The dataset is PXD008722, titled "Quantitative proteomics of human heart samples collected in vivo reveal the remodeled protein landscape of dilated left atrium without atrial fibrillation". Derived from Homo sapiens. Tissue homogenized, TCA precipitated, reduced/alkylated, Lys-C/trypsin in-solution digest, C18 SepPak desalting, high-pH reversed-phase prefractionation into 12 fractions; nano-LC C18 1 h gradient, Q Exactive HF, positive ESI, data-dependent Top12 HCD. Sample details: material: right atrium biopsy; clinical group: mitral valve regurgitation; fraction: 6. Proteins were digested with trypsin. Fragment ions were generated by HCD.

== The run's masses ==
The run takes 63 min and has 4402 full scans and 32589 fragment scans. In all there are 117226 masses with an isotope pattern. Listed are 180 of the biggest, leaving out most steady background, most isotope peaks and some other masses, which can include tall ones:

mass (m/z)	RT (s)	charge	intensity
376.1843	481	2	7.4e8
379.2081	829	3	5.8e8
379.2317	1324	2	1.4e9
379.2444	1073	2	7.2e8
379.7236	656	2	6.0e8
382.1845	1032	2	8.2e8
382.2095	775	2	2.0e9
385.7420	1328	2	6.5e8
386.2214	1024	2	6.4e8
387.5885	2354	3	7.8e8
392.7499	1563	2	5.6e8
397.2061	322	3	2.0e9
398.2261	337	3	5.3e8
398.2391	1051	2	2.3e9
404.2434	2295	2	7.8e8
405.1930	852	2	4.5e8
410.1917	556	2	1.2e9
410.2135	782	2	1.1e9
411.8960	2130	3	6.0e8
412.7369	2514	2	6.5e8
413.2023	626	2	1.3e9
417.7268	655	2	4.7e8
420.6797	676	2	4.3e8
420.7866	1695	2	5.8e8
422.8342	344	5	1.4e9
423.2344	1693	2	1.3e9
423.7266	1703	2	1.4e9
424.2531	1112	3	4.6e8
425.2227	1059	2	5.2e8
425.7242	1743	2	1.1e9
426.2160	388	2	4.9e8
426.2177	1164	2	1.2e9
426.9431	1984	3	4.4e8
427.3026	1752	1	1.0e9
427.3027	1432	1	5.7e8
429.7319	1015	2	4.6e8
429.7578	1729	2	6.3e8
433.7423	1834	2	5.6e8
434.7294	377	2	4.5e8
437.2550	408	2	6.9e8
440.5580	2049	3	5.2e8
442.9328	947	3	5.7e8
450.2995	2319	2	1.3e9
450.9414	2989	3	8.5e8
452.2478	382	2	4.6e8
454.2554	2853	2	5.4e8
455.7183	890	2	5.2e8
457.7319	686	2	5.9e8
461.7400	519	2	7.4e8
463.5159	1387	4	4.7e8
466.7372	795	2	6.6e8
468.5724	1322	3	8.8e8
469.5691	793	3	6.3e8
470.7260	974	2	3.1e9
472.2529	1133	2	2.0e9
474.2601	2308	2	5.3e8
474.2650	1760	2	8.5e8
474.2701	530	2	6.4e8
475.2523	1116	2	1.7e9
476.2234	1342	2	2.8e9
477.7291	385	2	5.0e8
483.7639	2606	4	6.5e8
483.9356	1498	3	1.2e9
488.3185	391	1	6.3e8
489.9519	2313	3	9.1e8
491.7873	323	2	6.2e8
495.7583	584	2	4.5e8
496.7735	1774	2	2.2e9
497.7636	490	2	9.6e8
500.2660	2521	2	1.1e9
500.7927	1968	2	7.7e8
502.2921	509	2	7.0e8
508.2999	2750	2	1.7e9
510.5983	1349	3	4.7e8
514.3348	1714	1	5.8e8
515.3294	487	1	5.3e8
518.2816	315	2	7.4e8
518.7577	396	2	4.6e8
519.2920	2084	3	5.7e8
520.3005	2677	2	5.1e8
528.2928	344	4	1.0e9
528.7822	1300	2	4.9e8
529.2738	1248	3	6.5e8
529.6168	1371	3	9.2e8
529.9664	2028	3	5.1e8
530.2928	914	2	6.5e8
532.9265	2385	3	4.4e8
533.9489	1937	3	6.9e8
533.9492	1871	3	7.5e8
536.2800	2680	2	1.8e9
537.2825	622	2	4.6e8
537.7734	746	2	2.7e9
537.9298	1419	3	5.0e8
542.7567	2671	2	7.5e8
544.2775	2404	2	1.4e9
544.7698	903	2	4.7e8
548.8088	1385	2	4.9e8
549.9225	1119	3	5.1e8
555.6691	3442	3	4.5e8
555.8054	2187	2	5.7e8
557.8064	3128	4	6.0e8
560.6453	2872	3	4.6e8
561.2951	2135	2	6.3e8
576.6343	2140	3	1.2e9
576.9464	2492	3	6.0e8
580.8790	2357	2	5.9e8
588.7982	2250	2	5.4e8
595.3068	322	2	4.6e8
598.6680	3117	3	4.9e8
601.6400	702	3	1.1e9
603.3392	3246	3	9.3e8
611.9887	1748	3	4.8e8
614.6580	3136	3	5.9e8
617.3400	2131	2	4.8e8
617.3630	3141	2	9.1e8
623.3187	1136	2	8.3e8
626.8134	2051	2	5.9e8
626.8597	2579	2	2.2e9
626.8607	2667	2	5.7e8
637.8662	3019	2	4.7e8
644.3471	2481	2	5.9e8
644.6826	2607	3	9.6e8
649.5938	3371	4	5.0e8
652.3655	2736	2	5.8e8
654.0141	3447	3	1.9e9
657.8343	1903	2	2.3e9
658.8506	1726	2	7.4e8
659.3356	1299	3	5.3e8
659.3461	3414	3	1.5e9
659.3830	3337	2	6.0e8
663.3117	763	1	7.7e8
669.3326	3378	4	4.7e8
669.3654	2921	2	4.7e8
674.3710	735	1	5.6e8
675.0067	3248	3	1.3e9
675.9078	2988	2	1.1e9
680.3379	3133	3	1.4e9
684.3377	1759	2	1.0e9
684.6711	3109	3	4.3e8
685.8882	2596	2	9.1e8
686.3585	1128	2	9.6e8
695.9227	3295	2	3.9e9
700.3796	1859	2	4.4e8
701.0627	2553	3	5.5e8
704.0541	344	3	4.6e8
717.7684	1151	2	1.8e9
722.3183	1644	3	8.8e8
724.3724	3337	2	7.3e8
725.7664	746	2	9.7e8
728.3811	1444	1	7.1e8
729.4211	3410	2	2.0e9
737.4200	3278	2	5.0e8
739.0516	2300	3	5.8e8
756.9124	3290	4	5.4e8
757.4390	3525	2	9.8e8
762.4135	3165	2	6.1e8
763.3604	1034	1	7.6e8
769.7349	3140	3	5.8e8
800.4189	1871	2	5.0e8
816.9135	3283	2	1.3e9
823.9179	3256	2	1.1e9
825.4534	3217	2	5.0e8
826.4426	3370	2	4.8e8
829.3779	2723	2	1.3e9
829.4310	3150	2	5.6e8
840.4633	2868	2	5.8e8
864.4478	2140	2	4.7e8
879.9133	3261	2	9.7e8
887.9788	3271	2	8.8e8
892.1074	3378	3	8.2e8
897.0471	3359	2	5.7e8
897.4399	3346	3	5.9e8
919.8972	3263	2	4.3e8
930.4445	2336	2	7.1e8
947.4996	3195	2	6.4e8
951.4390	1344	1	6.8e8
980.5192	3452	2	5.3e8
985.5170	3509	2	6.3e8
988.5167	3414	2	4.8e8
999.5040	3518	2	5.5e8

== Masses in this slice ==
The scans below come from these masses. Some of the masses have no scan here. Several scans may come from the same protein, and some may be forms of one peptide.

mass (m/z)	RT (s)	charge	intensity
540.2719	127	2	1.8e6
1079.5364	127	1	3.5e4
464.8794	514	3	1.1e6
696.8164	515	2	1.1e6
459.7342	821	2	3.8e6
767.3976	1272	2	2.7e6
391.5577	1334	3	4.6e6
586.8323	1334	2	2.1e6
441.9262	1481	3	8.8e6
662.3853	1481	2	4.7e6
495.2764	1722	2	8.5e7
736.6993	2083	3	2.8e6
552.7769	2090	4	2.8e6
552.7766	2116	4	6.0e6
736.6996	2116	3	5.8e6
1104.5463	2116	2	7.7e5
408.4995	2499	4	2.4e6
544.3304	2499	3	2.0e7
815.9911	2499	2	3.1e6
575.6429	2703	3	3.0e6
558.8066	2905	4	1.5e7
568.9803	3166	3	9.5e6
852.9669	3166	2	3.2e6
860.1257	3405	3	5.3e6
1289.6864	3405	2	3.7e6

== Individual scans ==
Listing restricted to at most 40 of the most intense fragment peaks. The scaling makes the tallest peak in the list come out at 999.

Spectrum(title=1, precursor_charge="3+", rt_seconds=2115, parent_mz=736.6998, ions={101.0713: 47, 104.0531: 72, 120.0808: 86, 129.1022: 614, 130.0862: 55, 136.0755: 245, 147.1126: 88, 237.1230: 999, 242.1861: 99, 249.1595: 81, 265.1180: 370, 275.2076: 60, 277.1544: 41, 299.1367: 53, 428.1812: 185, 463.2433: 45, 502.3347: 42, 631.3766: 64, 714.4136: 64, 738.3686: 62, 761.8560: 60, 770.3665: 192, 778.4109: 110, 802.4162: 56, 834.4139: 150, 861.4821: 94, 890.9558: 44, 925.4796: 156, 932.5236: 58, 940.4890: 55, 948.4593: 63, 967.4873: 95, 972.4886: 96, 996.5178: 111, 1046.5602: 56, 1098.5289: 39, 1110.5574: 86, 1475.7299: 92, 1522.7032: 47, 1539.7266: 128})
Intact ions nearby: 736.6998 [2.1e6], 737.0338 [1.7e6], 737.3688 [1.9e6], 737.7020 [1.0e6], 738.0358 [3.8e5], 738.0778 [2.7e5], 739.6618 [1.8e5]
Interpretation: TYYLKPSNMNAFM[Oxidation]ENLKK
Confidence: 0.99
Alternative assignments: none close
Labelled peaks:
immonium M 104.0531
immonium F 120.0808
y_1-H2O 129.1022
y_1-NH3 130.0862
immonium Y 136.0755
y_1 147.1126
a_2 237.1230
internal LK 242.1861
internal YL-CO 249.1595
b_2 265.1180
y_2 275.2076
internal YL 277.1544
internal PSN 299.1367
b_3 428.1812
y_7 2+ 463.2433
y_4 502.3347
y_5 631.3766
y_6-CH4SO 714.4136
y_13-CH4SO 2+ 738.3686
y_13-NH3 2+ 761.8560
y_13 2+ 770.3665
y_6 778.4109
y_14-CH4SO 2+ 802.4162
y_14 2+ 834.4139
y_7-CH4SO 861.4821
y_15 2+ 890.9558
y_7 925.4796
y_8-CH4SO 932.5236
y_16-CH4SO 2+ 940.4890
b_8 967.4873
y_16 2+ 972.4886
y_8 996.5178
y_9-CH4SO 1046.5602
b_9 1098.5289
y_9 1110.5574
y_13-CH4SO 1475.7299
y_13-NH3 1522.7032
y_13 1539.7266

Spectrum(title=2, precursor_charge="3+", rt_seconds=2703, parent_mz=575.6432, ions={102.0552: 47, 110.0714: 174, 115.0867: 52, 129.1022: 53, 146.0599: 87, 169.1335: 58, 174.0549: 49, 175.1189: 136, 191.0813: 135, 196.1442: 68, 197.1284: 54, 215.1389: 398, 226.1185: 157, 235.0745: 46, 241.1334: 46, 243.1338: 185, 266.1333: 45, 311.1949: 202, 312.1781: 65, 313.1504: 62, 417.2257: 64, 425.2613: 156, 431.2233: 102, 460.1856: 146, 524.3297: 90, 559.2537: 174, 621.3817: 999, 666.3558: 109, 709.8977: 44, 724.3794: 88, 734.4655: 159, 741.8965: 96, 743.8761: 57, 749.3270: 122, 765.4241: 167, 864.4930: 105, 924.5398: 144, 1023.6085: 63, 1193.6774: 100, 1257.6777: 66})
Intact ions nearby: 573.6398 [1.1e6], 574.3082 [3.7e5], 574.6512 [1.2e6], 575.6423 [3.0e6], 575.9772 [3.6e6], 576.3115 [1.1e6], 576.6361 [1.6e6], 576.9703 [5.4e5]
Interpretation: LEPQSM[Oxidation]VW[Trp->Kynurenin]LPVLHR
Confidence: 0.90
Alternative assignments: none close
Labelled peaks:
immonium E 102.0552
immonium H 110.0714
internal PV-CO 169.1335
y_1 175.1189
internal PV 197.1284
a_2 215.1389
internal PQ 226.1185
internal SM[Oxidation] 235.0745
b_2 243.1338
y_5 2+ 311.1949
y_2 312.1781
internal PQS 313.1504
y_3 425.2613
internal PQSM[Oxidation] 460.1856
y_4 524.3297
internal PQSM[Oxidation]V 559.2537
y_5 621.3817
y_12-CH4SO 2+ 709.8977
y_6 734.4655
y_12 2+ 741.8965
internal PQSM[Oxidation]VW[Trp->Kynurenin] 749.3270
y_7 924.5398
y_8 1023.6085
y_10-CH4SO 1193.6774
y_10 1257.6777

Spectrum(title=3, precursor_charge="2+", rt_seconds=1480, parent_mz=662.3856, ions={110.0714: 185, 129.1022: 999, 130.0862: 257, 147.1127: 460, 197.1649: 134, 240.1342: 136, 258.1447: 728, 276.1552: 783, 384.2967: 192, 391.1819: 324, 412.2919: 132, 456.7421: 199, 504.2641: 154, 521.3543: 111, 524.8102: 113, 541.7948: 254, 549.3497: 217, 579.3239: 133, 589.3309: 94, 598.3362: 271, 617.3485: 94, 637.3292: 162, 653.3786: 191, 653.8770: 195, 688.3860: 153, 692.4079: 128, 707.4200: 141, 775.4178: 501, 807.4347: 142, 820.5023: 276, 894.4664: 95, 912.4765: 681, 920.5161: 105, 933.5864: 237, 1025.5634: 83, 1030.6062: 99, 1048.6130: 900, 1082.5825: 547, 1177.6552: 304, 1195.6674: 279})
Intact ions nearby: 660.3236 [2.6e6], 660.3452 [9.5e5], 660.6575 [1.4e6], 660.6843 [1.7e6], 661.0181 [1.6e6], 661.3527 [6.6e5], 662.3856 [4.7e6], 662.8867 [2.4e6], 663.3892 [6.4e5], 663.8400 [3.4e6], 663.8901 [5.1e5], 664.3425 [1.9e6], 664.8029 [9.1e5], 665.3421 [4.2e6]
Interpretation: KLGIHSALLDEK
Confidence: 0.99
Alternative assignments: none close
Labelled peaks:
immonium H 110.0714
y_1-H2O 129.1022
y_1-NH3 130.0862
y_1 147.1127
y_2-H2O 258.1447
y_2 276.1552
a_4 384.2967
y_3 391.1819
b_4 412.2919
y_8 2+ 456.7421
y_4 504.2641
a_5 521.3543
b_10 2+ 524.8102
y_10 2+ 541.7948
b_5 549.3497
b_11 2+ 589.3309
y_11 2+ 598.3362
y_5 617.3485
prec-H2O 2+ 653.3786
prec-NH3 2+ 653.8770
y_6 688.3860
b_7 707.4200
y_7 775.4178
b_8 820.5023
y_8-H2O 894.4664
y_8 912.4765
b_9 933.5864
y_9 1025.5634
b_10-H2O 1030.6062
b_10 1048.6130
y_10 1082.5825
b_11 1177.6552
y_11 1195.6674

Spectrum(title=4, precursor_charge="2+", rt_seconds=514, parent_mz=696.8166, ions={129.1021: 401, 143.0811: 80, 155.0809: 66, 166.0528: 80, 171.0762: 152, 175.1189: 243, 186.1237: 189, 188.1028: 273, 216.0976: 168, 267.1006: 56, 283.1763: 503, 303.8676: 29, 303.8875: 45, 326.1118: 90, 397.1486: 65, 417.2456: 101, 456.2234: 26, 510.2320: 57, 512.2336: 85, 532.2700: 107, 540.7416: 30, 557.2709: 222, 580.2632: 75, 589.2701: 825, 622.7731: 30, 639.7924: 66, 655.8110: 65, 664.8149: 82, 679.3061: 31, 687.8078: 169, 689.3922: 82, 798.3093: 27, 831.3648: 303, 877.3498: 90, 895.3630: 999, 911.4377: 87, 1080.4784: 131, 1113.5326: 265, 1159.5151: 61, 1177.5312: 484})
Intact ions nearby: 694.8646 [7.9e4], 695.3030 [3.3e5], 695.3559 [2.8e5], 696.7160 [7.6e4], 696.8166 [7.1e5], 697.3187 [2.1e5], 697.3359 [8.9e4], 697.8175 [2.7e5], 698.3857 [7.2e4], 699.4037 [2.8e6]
Interpretation: NTPGKPMREDTM[Oxidation]
Confidence: 0.99
Alternative assignments: none close
Labelled peaks:
internal PG 155.0809
y_1 166.0528
internal GK 186.1237
a_2 188.1028
b_2 216.0976
y_2 267.1006
internal PGK 283.1763
y_8 2+ 512.2336
y_9 2+ 540.7416
y_10-CH4SO 2+ 557.2709
y_10-H2O 2+ 580.2632
y_10 2+ 589.2701
y_11 2+ 639.7924
prec-CH4SO 2+ 664.8149
prec-H2O 2+ 687.8078
y_6 798.3093
y_7-CH4SO 831.3648
y_7-H2O 877.3498
y_7 895.3630
y_9 1080.4784
y_10-CH4SO 1113.5326
y_10-H2O 1159.5151
y_10 1177.5312

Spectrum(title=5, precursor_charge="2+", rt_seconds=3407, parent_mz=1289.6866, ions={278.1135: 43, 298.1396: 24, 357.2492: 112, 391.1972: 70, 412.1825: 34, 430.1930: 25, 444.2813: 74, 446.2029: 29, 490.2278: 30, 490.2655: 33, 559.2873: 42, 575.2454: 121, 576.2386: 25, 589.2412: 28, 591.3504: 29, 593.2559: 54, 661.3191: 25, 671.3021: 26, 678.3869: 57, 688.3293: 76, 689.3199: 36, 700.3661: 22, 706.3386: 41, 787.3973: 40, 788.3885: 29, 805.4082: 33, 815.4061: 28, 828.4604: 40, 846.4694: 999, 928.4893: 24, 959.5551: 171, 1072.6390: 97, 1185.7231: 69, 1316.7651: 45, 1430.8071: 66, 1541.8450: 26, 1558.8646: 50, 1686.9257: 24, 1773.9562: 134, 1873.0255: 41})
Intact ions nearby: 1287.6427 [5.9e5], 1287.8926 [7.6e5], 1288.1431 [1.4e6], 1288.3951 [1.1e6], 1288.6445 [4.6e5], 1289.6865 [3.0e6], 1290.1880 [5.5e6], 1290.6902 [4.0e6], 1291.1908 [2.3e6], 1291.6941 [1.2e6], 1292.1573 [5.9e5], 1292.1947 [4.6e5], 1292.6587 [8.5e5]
Interpretation: ESVNYLVSQQNMLLIPASFSPLK
Confidence: 0.99
Alternative assignments: none close
Labelled peaks:
internal NY 278.1135
b_3-H2O 298.1396
y_3 357.2492
internal NYL 391.1972
b_4-H2O 412.1825
b_4 430.1930
y_4 444.2813
internal PASFS 490.2278
internal VNYL 490.2655
b_5-H2O 575.2454
y_5 591.3504
b_5 593.2559
y_6 678.3869
b_6-H2O 688.3293
b_6-NH3 689.3199
b_6 706.3386
b_7-H2O 787.3973
b_7-NH3 788.3885
b_7 805.4082
y_8-H2O 828.4604
y_8 846.4694
y_9 959.5551
y_10 1072.6390
y_11 1185.7231
y_12 1316.7651
y_13 1430.8071
y_14-NH3 1541.8450
y_14 1558.8646
y_15 1686.9257
y_16 1773.9562
y_17 1873.0255

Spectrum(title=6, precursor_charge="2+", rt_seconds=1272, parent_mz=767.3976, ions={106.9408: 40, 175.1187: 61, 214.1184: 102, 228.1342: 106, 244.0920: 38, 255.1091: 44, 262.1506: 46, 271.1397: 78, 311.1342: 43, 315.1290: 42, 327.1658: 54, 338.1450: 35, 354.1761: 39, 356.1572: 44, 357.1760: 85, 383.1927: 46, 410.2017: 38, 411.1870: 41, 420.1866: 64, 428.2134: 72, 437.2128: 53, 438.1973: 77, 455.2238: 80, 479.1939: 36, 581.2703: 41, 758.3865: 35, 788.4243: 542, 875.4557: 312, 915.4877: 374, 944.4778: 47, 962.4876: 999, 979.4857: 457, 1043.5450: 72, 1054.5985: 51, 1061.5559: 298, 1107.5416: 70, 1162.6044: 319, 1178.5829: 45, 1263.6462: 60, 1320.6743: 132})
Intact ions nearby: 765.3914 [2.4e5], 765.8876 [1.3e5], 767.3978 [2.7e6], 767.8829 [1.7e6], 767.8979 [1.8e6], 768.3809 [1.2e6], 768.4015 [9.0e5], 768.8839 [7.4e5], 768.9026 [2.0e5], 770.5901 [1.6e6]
Interpretation: VNGTTVSSPSTSLQR
Confidence: 0.99
Alternative assignments: none close
Labelled peaks:
y_1 175.1187
b_2 214.1184
b_3 271.1397
b_4-H2O 354.1761
b_5-H2O 455.2238
prec-H2O 2+ 758.3865
y_7 788.4243
y_8 875.4557
y_9-H2O 944.4778
y_9 962.4876
y_10-H2O 1043.5450
y_10 1061.5559
y_11 1162.6044
y_12 1263.6462
y_13 1320.6743

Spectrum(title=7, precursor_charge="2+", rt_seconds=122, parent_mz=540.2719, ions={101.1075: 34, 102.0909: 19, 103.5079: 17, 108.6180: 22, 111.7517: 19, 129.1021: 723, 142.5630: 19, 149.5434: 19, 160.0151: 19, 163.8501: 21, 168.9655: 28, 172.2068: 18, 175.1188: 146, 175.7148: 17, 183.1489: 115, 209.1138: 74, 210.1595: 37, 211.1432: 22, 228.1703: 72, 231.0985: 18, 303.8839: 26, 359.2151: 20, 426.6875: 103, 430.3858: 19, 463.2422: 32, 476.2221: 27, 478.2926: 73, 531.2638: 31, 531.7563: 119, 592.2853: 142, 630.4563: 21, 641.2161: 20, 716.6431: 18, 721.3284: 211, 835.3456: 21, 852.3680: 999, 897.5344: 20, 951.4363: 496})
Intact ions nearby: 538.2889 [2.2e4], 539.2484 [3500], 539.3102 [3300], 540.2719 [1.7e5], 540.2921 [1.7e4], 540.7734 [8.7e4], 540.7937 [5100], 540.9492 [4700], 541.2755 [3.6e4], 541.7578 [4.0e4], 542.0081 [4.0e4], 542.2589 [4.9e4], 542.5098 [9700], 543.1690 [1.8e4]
Interpretation: KVMEEC[Carbamidomethyl]KR
Confidence: 0.99
Alternative assignments: none close
Labelled peaks:
a_1 101.1075
y_1 175.1188
b_2-H2O 210.1595
b_2-NH3 211.1432
b_2 228.1703
y_6 2+ 426.6875
y_3 463.2422
y_7 2+ 476.2221
prec-H2O 2+ 531.2638
prec-NH3 2+ 531.7563
y_4 592.2853
y_5 721.3284
y_6-NH3 835.3456
y_6 852.3680
y_7 951.4363

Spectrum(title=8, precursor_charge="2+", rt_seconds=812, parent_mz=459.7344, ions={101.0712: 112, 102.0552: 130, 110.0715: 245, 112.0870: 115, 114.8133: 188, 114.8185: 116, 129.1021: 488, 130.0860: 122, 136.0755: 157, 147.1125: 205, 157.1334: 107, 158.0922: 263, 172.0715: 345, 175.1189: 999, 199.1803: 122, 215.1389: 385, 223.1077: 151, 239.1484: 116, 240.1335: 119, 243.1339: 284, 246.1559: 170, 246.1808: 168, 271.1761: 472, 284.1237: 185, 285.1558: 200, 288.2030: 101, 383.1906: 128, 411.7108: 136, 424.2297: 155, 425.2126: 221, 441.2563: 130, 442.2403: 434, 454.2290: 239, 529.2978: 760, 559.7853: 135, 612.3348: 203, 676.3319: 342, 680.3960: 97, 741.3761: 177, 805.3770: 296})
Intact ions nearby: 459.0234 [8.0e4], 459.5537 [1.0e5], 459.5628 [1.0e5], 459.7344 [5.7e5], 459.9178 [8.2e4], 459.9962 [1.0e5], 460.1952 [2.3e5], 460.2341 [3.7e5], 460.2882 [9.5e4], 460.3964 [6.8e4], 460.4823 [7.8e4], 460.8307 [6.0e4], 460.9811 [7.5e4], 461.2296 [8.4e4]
Interpretation: IEM[Oxidation]PGEVK
Confidence: 0.99
Alternative assignments: none close
Labelled peaks:
immonium E 102.0552
y_1-H2O 129.1021
y_1-NH3 130.0860
y_1 147.1125
a_2 215.1389
b_2 243.1339
y_2 246.1808
internal PGE 284.1237
internal PGEV 383.1906
y_5 529.2978
y_6-CH4SO 612.3348
y_6 676.3319
y_7-CH4SO 741.3761
y_7 805.3770

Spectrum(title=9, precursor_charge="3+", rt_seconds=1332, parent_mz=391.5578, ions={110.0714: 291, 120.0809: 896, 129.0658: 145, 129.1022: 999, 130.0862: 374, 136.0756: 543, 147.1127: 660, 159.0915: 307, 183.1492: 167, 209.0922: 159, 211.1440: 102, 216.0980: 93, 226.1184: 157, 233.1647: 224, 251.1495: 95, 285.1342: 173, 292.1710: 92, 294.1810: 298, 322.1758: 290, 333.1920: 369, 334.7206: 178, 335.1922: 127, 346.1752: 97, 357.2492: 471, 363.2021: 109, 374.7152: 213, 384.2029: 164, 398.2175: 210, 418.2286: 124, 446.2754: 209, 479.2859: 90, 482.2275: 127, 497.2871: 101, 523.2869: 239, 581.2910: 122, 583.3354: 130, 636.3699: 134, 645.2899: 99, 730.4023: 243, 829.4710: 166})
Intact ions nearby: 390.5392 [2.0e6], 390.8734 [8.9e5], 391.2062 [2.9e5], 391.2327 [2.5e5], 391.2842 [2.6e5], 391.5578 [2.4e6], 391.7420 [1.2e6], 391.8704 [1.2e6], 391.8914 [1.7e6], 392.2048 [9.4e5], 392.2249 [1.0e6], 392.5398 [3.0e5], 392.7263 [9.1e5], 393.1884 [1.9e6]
Interpretation: TNKVFHIWK
Confidence: 0.99
Alternative assignments: none close
Labelled peaks:
immonium H 110.0714
immonium F 120.0809
y_1-H2O 129.1022
y_1-NH3 130.0862
y_1 147.1127
immonium W 159.0915
b_2 216.0980
internal HI 251.1495
internal FH 285.1342
y_4 2+ 292.1710
y_2 333.1920
internal VFH 384.2029
internal FHI 398.2175
y_3 446.2754
y_7 2+ 479.2859
internal VFHI 497.2871
y_4 583.3354
y_5 730.4023
y_6 829.4710

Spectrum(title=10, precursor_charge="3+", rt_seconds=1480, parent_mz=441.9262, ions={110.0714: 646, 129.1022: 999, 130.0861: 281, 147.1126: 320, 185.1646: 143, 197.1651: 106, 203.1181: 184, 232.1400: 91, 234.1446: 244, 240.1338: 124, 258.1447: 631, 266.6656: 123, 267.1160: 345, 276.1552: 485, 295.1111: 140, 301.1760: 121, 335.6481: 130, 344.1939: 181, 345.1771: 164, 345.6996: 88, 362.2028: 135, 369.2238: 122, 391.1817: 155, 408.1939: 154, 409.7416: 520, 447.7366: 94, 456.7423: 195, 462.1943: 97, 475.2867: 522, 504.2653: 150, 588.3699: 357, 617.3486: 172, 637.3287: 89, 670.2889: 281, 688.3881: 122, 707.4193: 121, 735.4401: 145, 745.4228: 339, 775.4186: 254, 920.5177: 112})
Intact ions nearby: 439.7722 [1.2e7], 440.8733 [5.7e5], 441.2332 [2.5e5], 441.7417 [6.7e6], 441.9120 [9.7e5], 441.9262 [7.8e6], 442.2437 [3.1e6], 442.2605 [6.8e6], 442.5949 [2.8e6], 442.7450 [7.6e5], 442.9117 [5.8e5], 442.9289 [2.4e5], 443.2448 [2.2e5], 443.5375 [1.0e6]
Same neutral mass as scan 3, at another charge and at about the same time. Shared peaks include that scan's y_1, y_2, y_3, y_4, y_5, y_6, y_7 and y_8 2+.
Interpretation: KLGIHSALLDEK
Confidence: 0.99
Alternative assignments: none close
Labelled peaks:
immonium H 110.0714
y_1-H2O 129.1022
y_1-NH3 130.0861
y_1 147.1126
y_2-H2O 258.1447
b_5-NH3 2+ 266.6656
y_2 276.1552
b_7-NH3 2+ 345.6996
y_3 391.1817
y_8-H2O 2+ 447.7366
y_8 2+ 456.7423
y_4 504.2653
y_5 617.3486
y_6 688.3881
b_7 707.4193
y_7 775.4186
Further peaks fit a co-eluting peptide: M[Oxidation]FILQSK [z=2] - y_2 234.1446, b_2 295.1111, y_3 362.2028, b_3 408.1939, y_4 475.2867, y_5 588.3699, y_6 735.4401

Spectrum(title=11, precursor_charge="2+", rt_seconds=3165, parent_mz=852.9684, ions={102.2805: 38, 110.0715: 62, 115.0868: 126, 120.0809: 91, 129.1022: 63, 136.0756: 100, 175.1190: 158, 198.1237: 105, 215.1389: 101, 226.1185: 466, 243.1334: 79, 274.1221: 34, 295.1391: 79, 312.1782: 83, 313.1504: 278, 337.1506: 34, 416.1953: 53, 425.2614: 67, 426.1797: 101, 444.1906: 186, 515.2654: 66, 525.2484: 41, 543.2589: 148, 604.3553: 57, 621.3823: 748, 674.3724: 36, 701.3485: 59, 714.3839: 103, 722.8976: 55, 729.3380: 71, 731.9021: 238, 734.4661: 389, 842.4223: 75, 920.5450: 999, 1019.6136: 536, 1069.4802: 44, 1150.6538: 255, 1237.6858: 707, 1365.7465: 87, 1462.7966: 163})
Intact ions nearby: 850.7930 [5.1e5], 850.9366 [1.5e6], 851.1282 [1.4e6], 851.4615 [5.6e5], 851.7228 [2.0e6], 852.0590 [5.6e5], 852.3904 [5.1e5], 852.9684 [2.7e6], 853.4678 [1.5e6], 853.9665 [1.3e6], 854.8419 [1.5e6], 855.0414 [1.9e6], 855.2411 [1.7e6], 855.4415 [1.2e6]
Against scan 2, the neutral mass is about 19.99 Da lighter. The peaks in common include scan 2's b_2, y_1, y_2, y_3, y_5 and y_6. Moved by the same mass, divided by the ion's charge: scan 2's y_10 to 1237.6858, y_12 2+ to 731.9021.
Interpretation: LEPQSMVWLPVLHR
Confidence: 0.99
Alternative assignments: none close
Labelled peaks:
immonium H 110.0715
y_1 175.1190
internal PQ-CO 198.1237
a_2 215.1389
internal PQ 226.1185
b_2 243.1334
internal PQS-H2O 295.1391
y_2 312.1782
internal PQS 313.1504
y_3 425.2614
internal PQSM 444.1906
internal PQSMV 543.2589
y_5-NH3 604.3553
y_5 621.3823
y_11-H2O 2+ 674.3724
y_12-H2O 2+ 722.8976
internal PQSMVW 729.3380
y_12 2+ 731.9021
y_6 734.4661
y_7 920.5450
y_8 1019.6136
y_9 1150.6538
y_10 1237.6858
y_11 1365.7465
y_12 1462.7966

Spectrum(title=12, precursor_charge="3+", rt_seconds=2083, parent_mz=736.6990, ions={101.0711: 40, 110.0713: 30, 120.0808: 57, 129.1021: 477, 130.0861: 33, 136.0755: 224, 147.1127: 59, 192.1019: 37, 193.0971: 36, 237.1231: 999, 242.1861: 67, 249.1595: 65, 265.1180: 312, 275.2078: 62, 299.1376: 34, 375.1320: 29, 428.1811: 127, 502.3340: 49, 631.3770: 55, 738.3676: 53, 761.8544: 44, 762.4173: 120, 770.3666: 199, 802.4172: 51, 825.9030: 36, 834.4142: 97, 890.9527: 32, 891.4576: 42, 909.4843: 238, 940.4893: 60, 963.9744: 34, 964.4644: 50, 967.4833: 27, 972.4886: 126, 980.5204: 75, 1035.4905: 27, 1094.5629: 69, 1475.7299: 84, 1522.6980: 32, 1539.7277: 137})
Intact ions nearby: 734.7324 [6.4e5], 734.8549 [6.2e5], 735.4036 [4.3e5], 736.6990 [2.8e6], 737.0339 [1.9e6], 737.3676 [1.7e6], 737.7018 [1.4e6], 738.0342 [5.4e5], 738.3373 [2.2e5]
Same precursor as scan 1. A modification may sit on another residue here, which would move the fragments between the two sites. Recurring here: that scan's y_2, y_4, y_5, y_13, y_13 2+, y_14 2+, y_15 2+ and y_16 2+.
Interpretation: TYYLKPSNM[Oxidation]NAFMENLKK
Confidence: 0.99
Alternative assignments: none close
Labelled peaks:
immonium F 120.0808
y_1-H2O 129.1021
y_1-NH3 130.0861
immonium Y 136.0755
y_1 147.1127
a_2 237.1231
internal LK 242.1861
b_2 265.1180
y_2 275.2078
internal MEN 375.1320
b_3 428.1811
y_4 502.3340
y_5 631.3770
y_13-CH4SO 2+ 738.3676
y_13-NH3 2+ 761.8544
y_6 762.4173
y_13 2+ 770.3666
y_14-CH4SO 2+ 802.4172
y_14-NH3 2+ 825.9030
y_14 2+ 834.4142
y_15 2+ 890.9527
y_15 2+ iso1 891.4576
y_7 909.4843
y_16-CH4SO 2+ 940.4893
y_16-NH3 2+ 963.9744
b_8 967.4833
y_16 2+ 972.4886
y_8 980.5204
y_9 1094.5629
y_13-CH4SO 1475.7299
y_13-NH3 1522.6980
y_13 1539.7277

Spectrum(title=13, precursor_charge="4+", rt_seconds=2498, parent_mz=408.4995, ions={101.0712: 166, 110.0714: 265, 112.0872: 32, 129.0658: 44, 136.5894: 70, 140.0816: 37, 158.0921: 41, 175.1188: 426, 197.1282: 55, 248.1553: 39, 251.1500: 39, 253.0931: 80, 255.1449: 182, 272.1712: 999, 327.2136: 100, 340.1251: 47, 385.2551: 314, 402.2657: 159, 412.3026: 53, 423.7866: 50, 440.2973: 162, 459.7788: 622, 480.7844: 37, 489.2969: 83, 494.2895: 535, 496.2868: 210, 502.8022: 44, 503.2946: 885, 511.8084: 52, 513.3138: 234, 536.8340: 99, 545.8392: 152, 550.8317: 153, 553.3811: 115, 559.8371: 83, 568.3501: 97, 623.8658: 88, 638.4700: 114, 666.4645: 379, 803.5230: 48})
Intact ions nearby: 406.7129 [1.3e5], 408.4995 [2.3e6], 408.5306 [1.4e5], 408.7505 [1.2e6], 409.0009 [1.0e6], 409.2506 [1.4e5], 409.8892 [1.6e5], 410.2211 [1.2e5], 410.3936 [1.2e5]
Interpretation: RLGLLLHDSIQIPR
Confidence: 0.99
Alternative assignments: none close
Labelled peaks:
immonium Q 101.0712
immonium H 110.0714
immonium R-NH3 112.0872
y_2 2+ 136.5894
y_1-NH3 158.0921
y_1 175.1188
internal LH 251.1500
internal HD 253.0931
y_2-NH3 255.1449
y_2 272.1712
b_3 327.2136
internal HDS 340.1251
y_3 385.2551
b_7 2+ 402.2657
a_4 412.3026
b_4 440.2973
b_8 2+ 459.7788
b_9-H2O 2+ 494.2895
y_4-NH3 496.2868
b_9 2+ 503.2946
y_4 513.3138
b_10-H2O 2+ 550.8317
b_5 553.3811
b_10 2+ 559.8371
b_11 2+ 623.8658
a_6 638.4700
b_6 666.4645
b_7 803.5230

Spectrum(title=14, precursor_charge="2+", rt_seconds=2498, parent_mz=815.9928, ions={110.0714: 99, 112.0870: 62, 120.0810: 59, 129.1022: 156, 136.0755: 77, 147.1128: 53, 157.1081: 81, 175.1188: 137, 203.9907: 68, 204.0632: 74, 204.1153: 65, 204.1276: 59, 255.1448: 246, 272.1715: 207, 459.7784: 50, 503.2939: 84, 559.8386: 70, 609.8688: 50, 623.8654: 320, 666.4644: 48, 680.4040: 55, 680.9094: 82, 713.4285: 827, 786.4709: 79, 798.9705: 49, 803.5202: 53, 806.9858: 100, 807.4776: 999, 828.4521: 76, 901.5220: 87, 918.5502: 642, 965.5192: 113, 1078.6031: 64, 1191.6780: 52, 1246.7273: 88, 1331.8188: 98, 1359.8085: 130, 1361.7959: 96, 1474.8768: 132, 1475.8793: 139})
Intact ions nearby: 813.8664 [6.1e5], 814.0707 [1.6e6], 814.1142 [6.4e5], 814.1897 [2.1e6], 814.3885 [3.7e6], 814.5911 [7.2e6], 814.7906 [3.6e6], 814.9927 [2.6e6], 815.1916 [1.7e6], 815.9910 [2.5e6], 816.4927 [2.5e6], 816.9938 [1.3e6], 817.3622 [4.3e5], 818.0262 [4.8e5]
The same neutral mass as scan 13, at another charge and at about the same time. Recurring here: scan 13's b_6, b_7, b_8 2+, b_9 2+, b_10 2+, b_11 2+, y_1 and y_2.
Interpretation: RLGLLLHDSIQIPR
Confidence: 0.99
Alternative assignments: none close
Labelled peaks:
immonium H 110.0714
immonium R-NH3 112.0870
y_1-H2O 157.1081
y_1 175.1188
y_2-NH3 255.1448
y_2 272.1715
b_8 2+ 459.7784
b_9 2+ 503.2939
b_10 2+ 559.8386
b_11 2+ 623.8654
b_6 666.4644
b_12 2+ 680.4040
b_12 2+ iso1 680.9094
y_6 713.4285
b_7 803.5202
prec-H2O 2+ 806.9858
prec-NH3 2+ 807.4776
y_7 828.4521
b_8-NH3 901.5220
b_8 918.5502
y_8 965.5192
y_9 1078.6031
y_10 1191.6780
b_11 1246.7273
a_12 1331.8188
b_12 1359.8085
y_12 1361.7959
y_13 1474.8768
y_13 iso1 1475.8793

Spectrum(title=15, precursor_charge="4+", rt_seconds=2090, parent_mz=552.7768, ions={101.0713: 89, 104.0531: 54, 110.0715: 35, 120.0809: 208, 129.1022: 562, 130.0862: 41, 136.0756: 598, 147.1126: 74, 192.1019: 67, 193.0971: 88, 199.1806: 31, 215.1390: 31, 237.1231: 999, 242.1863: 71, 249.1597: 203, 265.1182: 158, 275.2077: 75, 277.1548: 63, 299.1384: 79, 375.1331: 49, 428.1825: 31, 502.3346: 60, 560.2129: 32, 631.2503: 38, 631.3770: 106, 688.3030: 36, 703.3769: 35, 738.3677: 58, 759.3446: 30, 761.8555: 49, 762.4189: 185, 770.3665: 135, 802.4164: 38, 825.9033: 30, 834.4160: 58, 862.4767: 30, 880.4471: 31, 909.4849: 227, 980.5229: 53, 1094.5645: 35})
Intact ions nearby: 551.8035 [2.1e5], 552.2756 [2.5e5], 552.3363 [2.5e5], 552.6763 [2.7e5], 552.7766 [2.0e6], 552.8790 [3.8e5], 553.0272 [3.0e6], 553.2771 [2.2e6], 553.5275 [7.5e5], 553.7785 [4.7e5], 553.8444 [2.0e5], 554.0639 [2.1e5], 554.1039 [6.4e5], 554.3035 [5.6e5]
Same neutral mass as scan 1, in a different charge state and at about the same time. A modification may sit on another residue here, which would move the fragments between the two sites. The peaks in common include that scan's b_2, b_3, y_1, y_2, y_4, y_5, y_13 2+ and y_14 2+.
Interpretation: TYYLKPSNM[Oxidation]NAFMENLKK
Confidence: 0.99
Alternative assignments: none close
Labelled peaks:
immonium M 104.0531
immonium F 120.0809
y_1-H2O 129.1022
y_1-NH3 130.0862
immonium Y 136.0756
y_1 147.1126
a_2 237.1231
internal LK 242.1863
internal YL-CO 249.1597
b_2 265.1182
y_2 275.2077
internal YL 277.1548
internal MEN 375.1331
b_3 428.1825
y_4 502.3346
internal PSNM[Oxidation]N 560.2129
internal PSNM[Oxidation]NA 631.2503
y_5 631.3770
y_13-CH4SO 2+ 738.3677
y_13-NH3 2+ 761.8555
y_6 762.4189
y_13 2+ 770.3665
y_14-CH4SO 2+ 802.4164
y_14-NH3 2+ 825.9033
y_14 2+ 834.4160
y_7 909.4849
y_8 980.5229
y_9 1094.5645

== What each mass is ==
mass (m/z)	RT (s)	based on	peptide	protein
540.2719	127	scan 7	KVMEEC[Carbamidomethyl]KR	VAPB
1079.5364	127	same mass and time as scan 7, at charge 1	KVMEEC[Carbamidomethyl]KR	VAPB
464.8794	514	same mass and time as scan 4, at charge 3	NTPGKPMREDTM[Oxidation]	DMD
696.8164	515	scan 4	NTPGKPMREDTM[Oxidation]	DMD
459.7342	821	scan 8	IEM[Oxidation]PGEVK	ALDH1A2
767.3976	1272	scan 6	VNGTTVSSPSTSLQR	DMD
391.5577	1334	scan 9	TNKVFHIWK	NIPSNAP3B
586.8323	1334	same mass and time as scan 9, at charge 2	TNKVFHIWK	NIPSNAP3B
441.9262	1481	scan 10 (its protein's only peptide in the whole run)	KLGIHSALLDEK	GLRX5 (rests on one peptide)
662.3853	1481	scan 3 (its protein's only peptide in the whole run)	KLGIHSALLDEK	GLRX5 (rests on one peptide)
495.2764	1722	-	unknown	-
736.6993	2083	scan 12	TYYLKPSNM[Oxidation]NAFMENLKK	NIPSNAP3B
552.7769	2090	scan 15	TYYLKPSNM[Oxidation]NAFMENLKK	NIPSNAP3B
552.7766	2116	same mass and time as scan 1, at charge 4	TYYLKPSNMNAFM[Oxidation]ENLKK	NIPSNAP3B
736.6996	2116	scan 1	TYYLKPSNMNAFM[Oxidation]ENLKK	NIPSNAP3B
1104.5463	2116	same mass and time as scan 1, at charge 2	TYYLKPSNMNAFM[Oxidation]ENLKK	NIPSNAP3B
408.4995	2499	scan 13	RLGLLLHDSIQIPR	DMD
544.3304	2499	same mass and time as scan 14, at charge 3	RLGLLLHDSIQIPR	DMD
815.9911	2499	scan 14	RLGLLLHDSIQIPR	DMD
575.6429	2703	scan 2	LEPQSM[Oxidation]VW[Trp->Kynurenin]LPVLHR	DMD (or a close relative)
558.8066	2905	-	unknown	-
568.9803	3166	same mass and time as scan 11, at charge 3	LEPQSMVWLPVLHR	DMD (or a close relative)
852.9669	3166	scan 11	LEPQSMVWLPVLHR	DMD (or a close relative)
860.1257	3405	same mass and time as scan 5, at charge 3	ESVNYLVSQQNMLLIPASFSPLK	NIPSNAP3B
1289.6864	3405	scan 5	ESVNYLVSQQNMLLIPASFSPLK	NIPSNAP3B

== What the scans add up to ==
- Scans 1, 5, 9, 12 and 15: 3 peptides of Protein NipSnap homolog 3B (NIPSNAP3B, Q9BS92). These scans cover residues 41-58, 81-89 and 225-247 of its 247 residues.
- Scans 2, 4, 6, 11, 13 and 14: 4 peptides of Dystrophin (DMD, P11532). These scans cover residues 3233-3246, 3287-3300, 3606-3620 and 3674-3685 of its 3685 residues. 1 of the peptides could also come from a close relative.